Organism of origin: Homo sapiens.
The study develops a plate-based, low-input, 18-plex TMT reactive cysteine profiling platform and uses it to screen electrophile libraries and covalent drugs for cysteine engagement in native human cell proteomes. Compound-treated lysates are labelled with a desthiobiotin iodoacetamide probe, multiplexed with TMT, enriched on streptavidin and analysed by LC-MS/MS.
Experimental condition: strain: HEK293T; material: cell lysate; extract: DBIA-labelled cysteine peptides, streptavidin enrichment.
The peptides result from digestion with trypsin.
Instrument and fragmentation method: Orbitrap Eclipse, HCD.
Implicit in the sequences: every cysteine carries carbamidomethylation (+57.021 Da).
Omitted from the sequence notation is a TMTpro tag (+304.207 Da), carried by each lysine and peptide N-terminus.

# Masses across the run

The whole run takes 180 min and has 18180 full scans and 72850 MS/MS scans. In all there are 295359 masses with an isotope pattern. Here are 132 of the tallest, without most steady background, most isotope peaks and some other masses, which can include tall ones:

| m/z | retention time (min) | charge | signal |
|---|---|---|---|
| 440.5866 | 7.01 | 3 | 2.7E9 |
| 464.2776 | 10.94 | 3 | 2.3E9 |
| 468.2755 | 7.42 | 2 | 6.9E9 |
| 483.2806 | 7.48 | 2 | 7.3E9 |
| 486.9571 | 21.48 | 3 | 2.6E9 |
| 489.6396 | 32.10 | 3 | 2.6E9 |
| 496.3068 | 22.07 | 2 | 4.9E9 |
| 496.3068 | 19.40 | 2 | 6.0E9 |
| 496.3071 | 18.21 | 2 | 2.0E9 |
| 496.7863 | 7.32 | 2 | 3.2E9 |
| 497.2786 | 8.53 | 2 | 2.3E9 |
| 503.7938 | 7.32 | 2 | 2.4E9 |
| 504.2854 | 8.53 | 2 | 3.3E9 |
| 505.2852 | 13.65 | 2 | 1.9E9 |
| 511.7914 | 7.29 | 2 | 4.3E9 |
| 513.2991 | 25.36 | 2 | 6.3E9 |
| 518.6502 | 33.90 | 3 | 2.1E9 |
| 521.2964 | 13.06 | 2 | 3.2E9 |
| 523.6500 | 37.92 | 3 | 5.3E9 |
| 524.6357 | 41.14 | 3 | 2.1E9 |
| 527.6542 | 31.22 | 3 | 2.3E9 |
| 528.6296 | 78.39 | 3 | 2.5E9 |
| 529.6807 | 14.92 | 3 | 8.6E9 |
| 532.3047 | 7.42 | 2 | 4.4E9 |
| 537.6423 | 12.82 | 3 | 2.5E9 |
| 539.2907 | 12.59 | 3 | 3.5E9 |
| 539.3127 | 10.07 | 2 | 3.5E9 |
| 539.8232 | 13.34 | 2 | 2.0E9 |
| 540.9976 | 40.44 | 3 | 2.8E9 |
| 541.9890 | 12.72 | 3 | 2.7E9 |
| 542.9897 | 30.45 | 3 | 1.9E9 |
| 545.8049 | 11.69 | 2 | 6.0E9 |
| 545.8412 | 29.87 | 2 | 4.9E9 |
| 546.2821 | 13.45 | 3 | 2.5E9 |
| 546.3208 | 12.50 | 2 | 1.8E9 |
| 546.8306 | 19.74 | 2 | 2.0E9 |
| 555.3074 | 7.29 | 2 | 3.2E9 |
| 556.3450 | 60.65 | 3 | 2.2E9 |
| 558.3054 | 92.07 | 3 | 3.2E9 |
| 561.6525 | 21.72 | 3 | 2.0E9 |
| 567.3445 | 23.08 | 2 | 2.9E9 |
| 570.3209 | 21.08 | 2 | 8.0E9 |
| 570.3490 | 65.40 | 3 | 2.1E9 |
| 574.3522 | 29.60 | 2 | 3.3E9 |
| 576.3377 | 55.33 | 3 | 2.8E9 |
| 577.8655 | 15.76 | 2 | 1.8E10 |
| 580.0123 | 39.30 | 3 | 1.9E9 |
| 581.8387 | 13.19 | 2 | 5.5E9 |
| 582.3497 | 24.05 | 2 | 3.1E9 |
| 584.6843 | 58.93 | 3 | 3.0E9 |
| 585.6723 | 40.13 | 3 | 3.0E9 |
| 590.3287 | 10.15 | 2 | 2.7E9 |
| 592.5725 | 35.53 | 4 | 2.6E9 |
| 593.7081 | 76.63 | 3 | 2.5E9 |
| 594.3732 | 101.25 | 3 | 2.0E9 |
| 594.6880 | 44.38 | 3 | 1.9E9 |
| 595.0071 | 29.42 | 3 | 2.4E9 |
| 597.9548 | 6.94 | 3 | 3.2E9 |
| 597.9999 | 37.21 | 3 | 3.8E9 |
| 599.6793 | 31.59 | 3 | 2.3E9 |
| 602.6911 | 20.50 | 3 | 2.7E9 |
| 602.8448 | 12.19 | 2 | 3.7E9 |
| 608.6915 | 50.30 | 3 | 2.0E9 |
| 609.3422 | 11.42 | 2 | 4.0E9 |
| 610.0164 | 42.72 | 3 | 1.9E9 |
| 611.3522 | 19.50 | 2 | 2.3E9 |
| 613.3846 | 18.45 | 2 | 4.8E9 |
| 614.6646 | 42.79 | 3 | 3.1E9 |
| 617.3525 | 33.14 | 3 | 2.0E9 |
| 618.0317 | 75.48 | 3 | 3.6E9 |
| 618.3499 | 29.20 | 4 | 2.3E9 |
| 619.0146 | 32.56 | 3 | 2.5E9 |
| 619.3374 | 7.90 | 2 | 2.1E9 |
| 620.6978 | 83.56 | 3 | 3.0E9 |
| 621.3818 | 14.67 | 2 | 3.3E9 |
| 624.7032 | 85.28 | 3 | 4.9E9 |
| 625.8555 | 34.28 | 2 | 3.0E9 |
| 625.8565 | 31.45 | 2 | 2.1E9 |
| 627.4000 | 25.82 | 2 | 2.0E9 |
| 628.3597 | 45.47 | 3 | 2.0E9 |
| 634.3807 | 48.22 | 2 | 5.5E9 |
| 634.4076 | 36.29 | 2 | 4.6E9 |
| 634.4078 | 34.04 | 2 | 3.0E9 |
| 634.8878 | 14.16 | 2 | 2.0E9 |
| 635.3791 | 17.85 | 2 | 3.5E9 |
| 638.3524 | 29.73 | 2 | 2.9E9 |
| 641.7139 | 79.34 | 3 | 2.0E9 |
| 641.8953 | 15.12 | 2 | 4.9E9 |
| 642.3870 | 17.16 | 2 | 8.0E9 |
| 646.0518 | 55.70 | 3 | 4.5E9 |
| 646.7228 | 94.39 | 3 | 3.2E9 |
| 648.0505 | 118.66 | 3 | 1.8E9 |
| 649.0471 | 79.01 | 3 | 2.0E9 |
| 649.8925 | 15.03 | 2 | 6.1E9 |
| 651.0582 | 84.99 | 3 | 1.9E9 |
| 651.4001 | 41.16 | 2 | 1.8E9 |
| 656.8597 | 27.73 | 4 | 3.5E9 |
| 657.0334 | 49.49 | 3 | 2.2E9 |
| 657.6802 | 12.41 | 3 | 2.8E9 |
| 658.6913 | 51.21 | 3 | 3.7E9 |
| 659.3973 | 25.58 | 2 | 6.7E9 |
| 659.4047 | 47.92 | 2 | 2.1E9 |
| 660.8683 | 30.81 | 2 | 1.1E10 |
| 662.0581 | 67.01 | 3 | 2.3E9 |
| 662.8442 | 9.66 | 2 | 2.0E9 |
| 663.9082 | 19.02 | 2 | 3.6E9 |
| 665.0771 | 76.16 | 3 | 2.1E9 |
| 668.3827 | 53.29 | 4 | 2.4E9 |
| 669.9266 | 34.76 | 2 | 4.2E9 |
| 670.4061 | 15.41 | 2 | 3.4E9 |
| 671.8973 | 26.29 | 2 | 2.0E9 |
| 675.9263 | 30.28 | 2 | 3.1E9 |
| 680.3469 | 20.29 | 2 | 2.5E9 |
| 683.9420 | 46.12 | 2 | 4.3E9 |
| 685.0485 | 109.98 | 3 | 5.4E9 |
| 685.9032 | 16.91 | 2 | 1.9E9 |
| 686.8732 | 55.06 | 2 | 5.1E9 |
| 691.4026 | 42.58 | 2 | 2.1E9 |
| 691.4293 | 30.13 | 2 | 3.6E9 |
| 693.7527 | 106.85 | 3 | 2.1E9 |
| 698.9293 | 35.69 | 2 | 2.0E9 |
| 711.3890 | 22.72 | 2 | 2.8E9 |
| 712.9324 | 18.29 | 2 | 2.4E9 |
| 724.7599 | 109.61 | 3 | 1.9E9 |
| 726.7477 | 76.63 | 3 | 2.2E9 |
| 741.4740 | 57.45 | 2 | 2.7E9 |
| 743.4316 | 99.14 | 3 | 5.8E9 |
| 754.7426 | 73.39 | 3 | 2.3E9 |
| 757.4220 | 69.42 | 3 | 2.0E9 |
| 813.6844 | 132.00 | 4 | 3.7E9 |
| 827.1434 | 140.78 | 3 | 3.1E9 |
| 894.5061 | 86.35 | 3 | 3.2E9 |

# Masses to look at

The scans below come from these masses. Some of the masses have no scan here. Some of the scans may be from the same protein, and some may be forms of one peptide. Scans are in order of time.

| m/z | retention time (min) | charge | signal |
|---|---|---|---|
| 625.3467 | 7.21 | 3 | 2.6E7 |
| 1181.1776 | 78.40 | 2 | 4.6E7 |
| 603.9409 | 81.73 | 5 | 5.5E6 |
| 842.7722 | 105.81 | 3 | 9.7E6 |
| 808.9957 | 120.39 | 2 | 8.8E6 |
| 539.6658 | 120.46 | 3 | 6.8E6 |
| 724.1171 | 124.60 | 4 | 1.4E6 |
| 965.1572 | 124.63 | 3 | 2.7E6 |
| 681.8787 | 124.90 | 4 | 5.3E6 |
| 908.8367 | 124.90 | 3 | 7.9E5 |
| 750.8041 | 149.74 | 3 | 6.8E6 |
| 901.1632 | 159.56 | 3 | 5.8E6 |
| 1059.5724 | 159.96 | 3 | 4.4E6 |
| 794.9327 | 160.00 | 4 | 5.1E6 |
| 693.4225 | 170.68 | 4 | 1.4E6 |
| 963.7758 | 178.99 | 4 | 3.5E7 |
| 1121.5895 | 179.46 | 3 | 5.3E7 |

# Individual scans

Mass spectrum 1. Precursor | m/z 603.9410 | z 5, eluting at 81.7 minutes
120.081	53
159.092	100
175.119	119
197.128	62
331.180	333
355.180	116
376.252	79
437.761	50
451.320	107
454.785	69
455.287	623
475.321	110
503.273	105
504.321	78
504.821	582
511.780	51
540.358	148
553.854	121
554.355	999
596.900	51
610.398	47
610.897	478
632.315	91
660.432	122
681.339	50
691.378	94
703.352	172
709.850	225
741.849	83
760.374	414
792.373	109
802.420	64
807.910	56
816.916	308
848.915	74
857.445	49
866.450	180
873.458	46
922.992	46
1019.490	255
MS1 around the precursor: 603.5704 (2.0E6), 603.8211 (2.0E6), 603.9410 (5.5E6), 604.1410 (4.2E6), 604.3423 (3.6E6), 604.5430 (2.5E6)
Proposed sequence: KGDVVIVLTGWRPGSGFTNTM(+15.99)R
Reliability: moderate
Competing matches: KGDVVIVLTGWRP(+15.99)GSGFTNTMR (very weak)
The fragments leave the site open.
Identified fragments, taking the likeliest candidate:
| m/z | ion |
|---|---|
| 120.081 | imm. F |
| 159.092 | imm. W |
| 175.119 | y1 |
| 455.287 | b3^2+ |
| 504.821 | b4^2+ |
| 554.355 | b5^2+ |
| 610.897 | b6^2+ |
| 660.432 | b7^2+ |
| 709.850 | y13-CH4SO^2+ |
| 741.849 | y13^2+ |
| 760.374 | y14-CH4SO^2+ |
| 792.373 | y14^2+ |
| 816.916 | y15-CH4SO^2+ |
| 848.915 | y15^2+ |
| 1019.490 | y10-CH4SO |

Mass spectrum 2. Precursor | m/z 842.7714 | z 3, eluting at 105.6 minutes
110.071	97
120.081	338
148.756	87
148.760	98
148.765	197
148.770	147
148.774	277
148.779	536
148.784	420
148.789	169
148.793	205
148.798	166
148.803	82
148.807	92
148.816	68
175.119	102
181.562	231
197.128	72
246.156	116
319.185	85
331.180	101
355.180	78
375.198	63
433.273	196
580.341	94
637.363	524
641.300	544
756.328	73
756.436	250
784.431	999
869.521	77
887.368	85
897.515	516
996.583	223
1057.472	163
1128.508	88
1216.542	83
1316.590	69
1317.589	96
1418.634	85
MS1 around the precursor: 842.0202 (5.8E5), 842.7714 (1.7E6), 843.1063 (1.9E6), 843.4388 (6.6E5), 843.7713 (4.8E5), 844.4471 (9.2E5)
Proposed sequence: QFGFIVLTTSAGIMDHEEAR
Reliability: very strong
Identified fragments:
| m/z | ion |
|---|---|
| 110.071 | imm. H |
| 120.081 | imm. F |
| 175.119 | y1 |
| 246.156 | y2 |
| 375.198 | y3 |
| 433.273 | b1 |
| 580.341 | b2 |
| 637.363 | b3 |
| 641.300 | y5 |
| 756.328 | y6 |
| 756.436 | a4 |
| 784.431 | b4 |
| 869.521 | a5 |
| 887.368 | y7 |
| 897.515 | b5 |
| 996.583 | b6 |
| 1057.472 | y9 |
| 1128.508 | y10 |
| 1316.590 | y12 |
| 1317.589 | y12 M+1 |

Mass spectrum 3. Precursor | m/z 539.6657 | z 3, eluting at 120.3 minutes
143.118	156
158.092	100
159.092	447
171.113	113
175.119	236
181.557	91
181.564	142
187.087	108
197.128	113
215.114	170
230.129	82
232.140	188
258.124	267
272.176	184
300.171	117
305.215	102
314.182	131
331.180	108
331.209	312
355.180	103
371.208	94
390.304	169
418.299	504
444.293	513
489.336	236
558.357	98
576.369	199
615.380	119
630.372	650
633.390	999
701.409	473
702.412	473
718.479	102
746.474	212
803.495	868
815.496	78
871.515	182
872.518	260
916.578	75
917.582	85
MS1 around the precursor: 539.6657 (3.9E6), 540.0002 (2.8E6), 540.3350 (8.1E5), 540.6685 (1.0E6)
Proposed sequence: IASGLGLAWIVGR
Reliability: very strong
Identified fragments:
| m/z | ion |
|---|---|
| 143.118 | internal GL-CO |
| 158.092 | y1-NH3 |
| 159.092 | imm. W |
| 171.113 | internal GL |
| 175.119 | y1 |
| 215.114 | y2-NH3 |
| 230.129 | internal AW-CO |
| 232.140 | y2 |
| 258.124 | internal AW |
| 272.176 | internal WI-CO |
| 300.171 | internal WI |
| 305.215 | cleaved tag |
| 314.182 | y3-NH3 |
| 331.209 | y3 |
| 371.208 | internal LAW |
| 390.304 | a1 |
| 418.299 | b1 |
| 444.293 | y4 |
| 489.336 | b2 |
| 558.357 | b3-H2O |
| 576.369 | b3 |
| 615.380 | b4-H2O |
| 630.372 | y5 |
| 633.390 | b4 |
| 701.409 | y6 |
| 718.479 | a5 |
| 746.474 | b5 |
| 803.495 | b6 |
| 871.515 | y8 |
| 916.578 | b7 |
| 917.582 | b7 M+1 |

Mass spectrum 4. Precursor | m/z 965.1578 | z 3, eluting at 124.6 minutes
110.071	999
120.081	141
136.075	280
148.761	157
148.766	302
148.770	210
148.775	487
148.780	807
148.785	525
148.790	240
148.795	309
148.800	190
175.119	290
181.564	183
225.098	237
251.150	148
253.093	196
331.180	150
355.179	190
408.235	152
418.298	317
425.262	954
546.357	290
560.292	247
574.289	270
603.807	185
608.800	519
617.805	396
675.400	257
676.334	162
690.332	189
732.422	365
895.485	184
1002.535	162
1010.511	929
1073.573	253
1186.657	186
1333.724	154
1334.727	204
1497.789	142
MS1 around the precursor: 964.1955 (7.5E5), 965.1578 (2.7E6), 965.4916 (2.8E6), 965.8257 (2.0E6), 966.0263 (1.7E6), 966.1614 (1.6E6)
Proposed sequence: LQEGYDHSYYFIATFITDHIR
Reliability: very strong
Identified fragments:
| m/z | ion |
|---|---|
| 110.071 | imm. H |
| 120.081 | imm. F |
| 136.075 | imm. Y |
| 175.119 | y1 |
| 225.098 | internal HS |
| 251.150 | internal HI |
| 253.093 | internal DH |
| 408.235 | y3-NH3 |
| 418.298 | b1 |
| 425.262 | y3 |
| 546.357 | b2 |
| 574.289 | b7^2+ |
| 608.800 | b8-H2O^2+ |
| 617.805 | b8^2+ |
| 675.400 | b3 |
| 690.332 | b9-H2O^2+ |
| 732.422 | b4 |
| 895.485 | b5 |
| 1002.535 | y8 |
| 1010.511 | b6 |
| 1073.573 | y9 |
| 1186.657 | y10 |
| 1333.724 | y11 |
| 1334.727 | y11 M+1 |

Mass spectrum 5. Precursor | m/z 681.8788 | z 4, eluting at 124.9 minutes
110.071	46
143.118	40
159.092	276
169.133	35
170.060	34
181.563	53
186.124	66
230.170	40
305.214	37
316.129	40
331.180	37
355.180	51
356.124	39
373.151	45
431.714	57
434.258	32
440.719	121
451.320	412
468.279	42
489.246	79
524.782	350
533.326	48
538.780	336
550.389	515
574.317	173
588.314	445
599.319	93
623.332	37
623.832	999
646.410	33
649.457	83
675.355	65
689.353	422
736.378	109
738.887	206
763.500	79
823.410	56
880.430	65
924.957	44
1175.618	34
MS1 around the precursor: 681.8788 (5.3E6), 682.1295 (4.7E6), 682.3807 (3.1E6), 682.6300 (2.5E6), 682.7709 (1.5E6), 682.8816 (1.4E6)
Proposed sequence: YMHSGPVVAMVWEGLNVVK
Reliability: very strong
Identified fragments:
| m/z | ion |
|---|---|
| 110.071 | imm. H |
| 159.092 | imm. W |
| 305.214 | cleaved tag |
| 316.129 | internal WE |
| 373.151 | internal WEG |
| 431.714 | b5-H2O^2+ |
| 440.719 | b5^2+ |
| 451.320 | y1 |
| 468.279 | b1 |
| 489.246 | b6^2+ |
| 538.780 | b7^2+ |
| 550.389 | y2 |
| 588.314 | b8^2+ |
| 599.319 | b2 |
| 623.832 | b9^2+ |
| 649.457 | y3 |
| 689.353 | b10^2+ |
| 736.378 | b3 |
| 738.887 | b11^2+ |
| 763.500 | y4 |
| 823.410 | b4 |
| 880.430 | b5 |
| 924.957 | b14^2+ |
| 1175.618 | b8 |

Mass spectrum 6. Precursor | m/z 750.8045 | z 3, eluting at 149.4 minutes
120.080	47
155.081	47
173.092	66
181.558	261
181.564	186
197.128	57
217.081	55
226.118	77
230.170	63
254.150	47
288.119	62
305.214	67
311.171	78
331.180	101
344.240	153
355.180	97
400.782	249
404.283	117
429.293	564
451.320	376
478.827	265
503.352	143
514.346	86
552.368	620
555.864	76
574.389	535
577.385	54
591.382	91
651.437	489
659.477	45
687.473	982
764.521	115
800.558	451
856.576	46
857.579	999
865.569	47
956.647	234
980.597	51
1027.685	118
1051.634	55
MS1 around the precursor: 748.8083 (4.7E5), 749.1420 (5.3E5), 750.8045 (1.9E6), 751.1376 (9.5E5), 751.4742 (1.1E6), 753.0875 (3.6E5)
Proposed sequence: VVALIGVATAADTLVTK
Reliability: very strong
Identified fragments:
| m/z | ion |
|---|---|
| 155.081 | internal AT-H2O |
| 173.092 | internal AT |
| 217.081 | internal DT |
| 288.119 | internal ADT |
| 305.214 | cleaved tag |
| 404.283 | b1 |
| 451.320 | y1 |
| 503.352 | b2 |
| 552.368 | y2 |
| 574.389 | b3 |
| 651.437 | y3 |
| 659.477 | a4 |
| 687.473 | b4 |
| 764.521 | y4 |
| 800.558 | b5 |
| 857.579 | b6 |
| 865.569 | y5 |
| 956.647 | b7 |
| 980.597 | y6 |
| 1027.685 | b8 |
| 1051.634 | y7 |

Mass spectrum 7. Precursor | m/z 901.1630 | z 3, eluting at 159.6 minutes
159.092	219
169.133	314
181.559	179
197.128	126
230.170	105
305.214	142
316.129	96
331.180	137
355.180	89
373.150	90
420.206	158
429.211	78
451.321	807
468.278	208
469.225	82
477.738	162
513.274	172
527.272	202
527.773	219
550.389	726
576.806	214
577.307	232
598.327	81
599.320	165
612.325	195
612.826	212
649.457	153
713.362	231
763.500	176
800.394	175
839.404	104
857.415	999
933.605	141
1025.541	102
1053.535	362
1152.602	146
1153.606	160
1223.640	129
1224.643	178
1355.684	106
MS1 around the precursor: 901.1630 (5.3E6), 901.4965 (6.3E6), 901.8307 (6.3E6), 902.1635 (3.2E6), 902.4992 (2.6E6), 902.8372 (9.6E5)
Proposed sequence: YMNSGPVVAMVWEGLNVVK
Reliability: very strong
Identified fragments:
| m/z | ion |
|---|---|
| 159.092 | imm. W |
| 169.133 | internal PV-CO |
| 197.128 | internal PV |
| 305.214 | cleaved tag |
| 316.129 | internal WE |
| 373.150 | internal WEG |
| 451.321 | y1 |
| 468.278 | b1 |
| 550.389 | y2 |
| 599.320 | b2 |
| 649.457 | y3 |
| 713.362 | b3 |
| 763.500 | y4 |
| 800.394 | b4 |
| 839.404 | b5-H2O |
| 857.415 | b5 |
| 933.605 | y6 |
| 1025.541 | a7 |
| 1053.535 | b7 |
| 1152.602 | b8 |
| 1153.606 | b8 M+1 |
| 1223.640 | b9 |
| 1224.643 | b9 M+1 |

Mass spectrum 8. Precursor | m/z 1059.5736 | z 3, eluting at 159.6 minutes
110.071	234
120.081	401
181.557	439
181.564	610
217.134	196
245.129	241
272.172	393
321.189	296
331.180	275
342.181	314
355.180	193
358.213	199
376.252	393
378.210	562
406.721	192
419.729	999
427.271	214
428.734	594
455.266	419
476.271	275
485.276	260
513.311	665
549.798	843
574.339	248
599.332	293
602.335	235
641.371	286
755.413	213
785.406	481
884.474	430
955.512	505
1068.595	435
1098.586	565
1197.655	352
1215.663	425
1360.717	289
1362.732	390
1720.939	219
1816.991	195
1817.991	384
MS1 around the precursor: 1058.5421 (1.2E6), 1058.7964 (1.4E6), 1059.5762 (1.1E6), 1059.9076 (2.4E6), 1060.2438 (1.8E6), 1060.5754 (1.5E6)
Proposed sequence: AHQNTLEVYPPFLFFLAVGGVYHPR
Reliability: very strong
Identified fragments:
| m/z | ion |
|---|---|
| 110.071 | imm. H |
| 120.081 | imm. F |
| 217.134 | internal PF-CO |
| 245.129 | internal PF |
| 272.172 | y2 |
| 321.189 | b3^2+ |
| 342.181 | internal PPF |
| 358.213 | internal PFL |
| 376.252 | b1 |
| 378.210 | b4^2+ |
| 419.729 | b5-H2O^2+ |
| 428.734 | b5^2+ |
| 455.266 | internal PPFL |
| 476.271 | b6-H2O^2+ |
| 485.276 | b6^2+ |
| 513.311 | b2 |
| 549.798 | b7^2+ |
| 599.332 | b8^2+ |
| 602.335 | internal PPFLF |
| 641.371 | b3 |
| 755.413 | b4 |
| 785.406 | y7 |
| 884.474 | y8 |
| 955.512 | y9 |
| 1068.595 | y10 |
| 1098.586 | b7 |
| 1197.655 | b8 |
| 1215.663 | y11 |
| 1360.717 | b9 |
| 1362.732 | y12 |
| 1816.991 | y16 |
| 1817.991 | y16 M+1 |

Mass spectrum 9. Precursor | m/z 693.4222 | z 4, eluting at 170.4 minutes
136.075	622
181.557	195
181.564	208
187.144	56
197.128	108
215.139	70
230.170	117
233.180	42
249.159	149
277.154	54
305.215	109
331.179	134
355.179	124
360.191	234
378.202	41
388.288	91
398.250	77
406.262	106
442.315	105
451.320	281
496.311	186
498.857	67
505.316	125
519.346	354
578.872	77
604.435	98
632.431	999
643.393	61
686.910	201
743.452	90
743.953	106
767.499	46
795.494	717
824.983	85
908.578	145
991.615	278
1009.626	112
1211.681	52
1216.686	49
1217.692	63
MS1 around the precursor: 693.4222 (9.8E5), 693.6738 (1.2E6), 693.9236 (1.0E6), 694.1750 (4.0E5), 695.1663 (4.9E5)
Proposed sequence: TLIYITLYISECLKK
Reliability: very strong
Identified fragments:
| m/z | ion |
|---|---|
| 136.075 | imm. Y |
| 187.144 | internal IT-CO |
| 197.128 | internal IT-H2O |
| 215.139 | internal IT |
| 249.159 | internal IY-CO |
| 277.154 | internal IY |
| 305.215 | cleaved tag |
| 360.191 | internal YIT-H2O |
| 378.202 | internal YIT |
| 406.262 | b1 |
| 442.315 | y2^2+ |
| 451.320 | y1 |
| 498.857 | y3^2+ |
| 519.346 | b2 |
| 578.872 | y4^2+ |
| 604.435 | a3 |
| 632.431 | b3 |
| 643.393 | y5^2+ |
| 686.910 | y6^2+ |
| 743.452 | y7^2+ |
| 743.953 | y7^2+ M+1 |
| 767.499 | a4 |
| 795.494 | b4 |
| 824.983 | y8^2+ |
| 908.578 | b5 |
| 991.615 | b6-H2O |
| 1009.626 | b6 |

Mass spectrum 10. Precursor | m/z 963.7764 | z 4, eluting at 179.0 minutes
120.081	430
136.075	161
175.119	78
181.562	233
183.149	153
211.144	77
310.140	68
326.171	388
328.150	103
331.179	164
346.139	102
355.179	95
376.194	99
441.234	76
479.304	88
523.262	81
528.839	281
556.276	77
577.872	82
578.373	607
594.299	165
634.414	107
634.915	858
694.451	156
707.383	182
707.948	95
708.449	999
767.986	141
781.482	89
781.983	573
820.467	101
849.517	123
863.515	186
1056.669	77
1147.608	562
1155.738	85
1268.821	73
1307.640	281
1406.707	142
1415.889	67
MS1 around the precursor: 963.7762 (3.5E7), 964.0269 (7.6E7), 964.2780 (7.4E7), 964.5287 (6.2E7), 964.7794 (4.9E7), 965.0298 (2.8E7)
Proposed sequence: GKYVVLFFYPLDFTFVCPTEIIAFSNR
Reliability: very strong
Identified fragments:
| m/z | ion |
|---|---|
| 120.081 | imm. F |
| 136.075 | imm. Y |
| 175.119 | y1 |
| 183.149 | internal PL-CO |
| 211.144 | internal PL |
| 310.140 | internal PTE-H2O |
| 326.171 | internal PLD |
| 328.150 | internal PTE |
| 376.194 | y3 |
| 441.234 | internal PTEI |
| 479.304 | b3^2+ |
| 523.262 | y4 |
| 528.839 | b4^2+ |
| 578.373 | b5^2+ |
| 594.299 | y5 |
| 634.915 | b6^2+ |
| 707.383 | y6 |
| 708.449 | b7^2+ |
| 781.983 | b8^2+ |
| 820.467 | y7 |
| 863.515 | b9^2+ |
| 1056.669 | b4 |
| 1147.608 | y10 |
| 1155.738 | b5 |
| 1268.821 | b6 |
| 1307.640 | y11 |
| 1406.707 | y12 |
| 1415.889 | b7 |

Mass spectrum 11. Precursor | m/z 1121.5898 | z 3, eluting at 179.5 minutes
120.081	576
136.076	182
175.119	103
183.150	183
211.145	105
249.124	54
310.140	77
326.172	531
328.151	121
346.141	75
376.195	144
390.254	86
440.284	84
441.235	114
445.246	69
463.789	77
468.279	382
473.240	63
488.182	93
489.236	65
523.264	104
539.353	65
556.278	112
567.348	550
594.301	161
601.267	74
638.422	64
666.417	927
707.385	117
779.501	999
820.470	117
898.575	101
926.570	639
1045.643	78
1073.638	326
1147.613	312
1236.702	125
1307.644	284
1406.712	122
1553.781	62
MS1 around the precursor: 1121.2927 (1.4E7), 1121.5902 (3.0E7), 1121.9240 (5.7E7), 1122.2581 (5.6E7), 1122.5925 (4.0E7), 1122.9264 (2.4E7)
Compared with scan 10, the neutral mass is about 489.33 Da lighter. Recurring here: that scan's y3, y4, y5, y6, y7, y10, y11 and y12. Moved by the same mass: scan 10's b4 to 567.348 (b2 here), b5 to 666.417 (b3 here), b6 to 779.501 (b4 here), b7 to 926.570 (b5 here).
Proposed sequence: YVVLFFYPLDFTFVCPTEIIAFSNR
Reliability: very strong
Identified fragments:
| m/z | ion |
|---|---|
| 120.081 | imm. F |
| 136.076 | imm. Y |
| 175.119 | y1 |
| 183.150 | internal PL-CO |
| 211.145 | internal PL |
| 249.124 | internal FT |
| 310.140 | internal PTE-H2O |
| 326.172 | internal PLD |
| 328.151 | internal PTE |
| 376.195 | y3 |
| 440.284 | a1 |
| 441.235 | internal PTEI |
| 468.279 | b1 |
| 473.240 | internal PLDF |
| 488.182 | internal CPTE |
| 489.236 | internal YPLD |
| 523.264 | y4 |
| 539.353 | a2 |
| 567.348 | b2 |
| 594.301 | y5 |
| 638.422 | a3 |
| 666.417 | b3 |
| 707.385 | y6 |
| 779.501 | b4 |
| 820.470 | y7 |
| 898.575 | a5 |
| 926.570 | b5 |
| 1045.643 | a6 |
| 1073.638 | b6 |
| 1147.613 | y10 |
| 1236.702 | b7 |
| 1307.644 | y11 |
| 1406.712 | y12 |
| 1553.781 | y13 |

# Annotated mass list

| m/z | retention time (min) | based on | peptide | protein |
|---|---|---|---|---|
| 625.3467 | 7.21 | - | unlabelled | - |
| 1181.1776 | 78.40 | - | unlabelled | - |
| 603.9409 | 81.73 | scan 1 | KGDVVIVLTGWRPGSGFTNTM(+15.99)R (site uncertain) | PKM |
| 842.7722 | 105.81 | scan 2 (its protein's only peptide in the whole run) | QFGFIVLTTSAGIMDHEEAR | RPS15A (rests on one peptide) |
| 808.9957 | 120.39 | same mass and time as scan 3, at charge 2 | IASGLGLAWIVGR | MGST3 |
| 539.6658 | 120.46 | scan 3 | IASGLGLAWIVGR | MGST3 |
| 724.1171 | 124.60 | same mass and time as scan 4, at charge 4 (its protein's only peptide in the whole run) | LQEGYDHSYYFIATFITDHIR | ESD (rests on one peptide) |
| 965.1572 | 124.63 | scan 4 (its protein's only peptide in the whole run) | LQEGYDHSYYFIATFITDHIR | ESD (rests on one peptide) |
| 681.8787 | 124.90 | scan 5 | YMHSGPVVAMVWEGLNVVK | NME1 (or a close relative) |
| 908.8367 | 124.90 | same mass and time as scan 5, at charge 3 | YMHSGPVVAMVWEGLNVVK | NME1 (or a close relative) |
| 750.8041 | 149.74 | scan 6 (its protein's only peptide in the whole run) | VVALIGVATAADTLVTK | ABHD10 (rests on one peptide) |
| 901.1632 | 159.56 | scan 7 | YMNSGPVVAMVWEGLNVVK | a variant or close relative of NME1 |
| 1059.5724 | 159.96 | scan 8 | AHQNTLEVYPPFLFFLAVGGVYHPR | MGST3 |
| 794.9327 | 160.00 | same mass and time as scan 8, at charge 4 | AHQNTLEVYPPFLFFLAVGGVYHPR | MGST3 |
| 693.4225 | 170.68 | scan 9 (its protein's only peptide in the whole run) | TLIYITLYISECLKK | ARPC3 (rests on one peptide) |
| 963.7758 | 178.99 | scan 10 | GKYVVLFFYPLDFTFVCPTEIIAFSNR | PRDX2 |
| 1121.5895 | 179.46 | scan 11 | YVVLFFYPLDFTFVCPTEIIAFSNR | PRDX2 |

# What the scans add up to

- Scans 3 and 8: 2 peptides of Glutathione S-transferase 3, mitochondrial (MGST3, O14880). These scans cover residues 60-97 of its 152 residues.
- Scans 5 and 7: 2 peptides of Nucleoside diphosphate kinase A (NME1, P15531) or of its close relatives.
- Scans 10 and 11: 2 peptides of Peroxiredoxin-2 (PRDX2, P32119). These scans cover residues 35-61 of its 198 residues.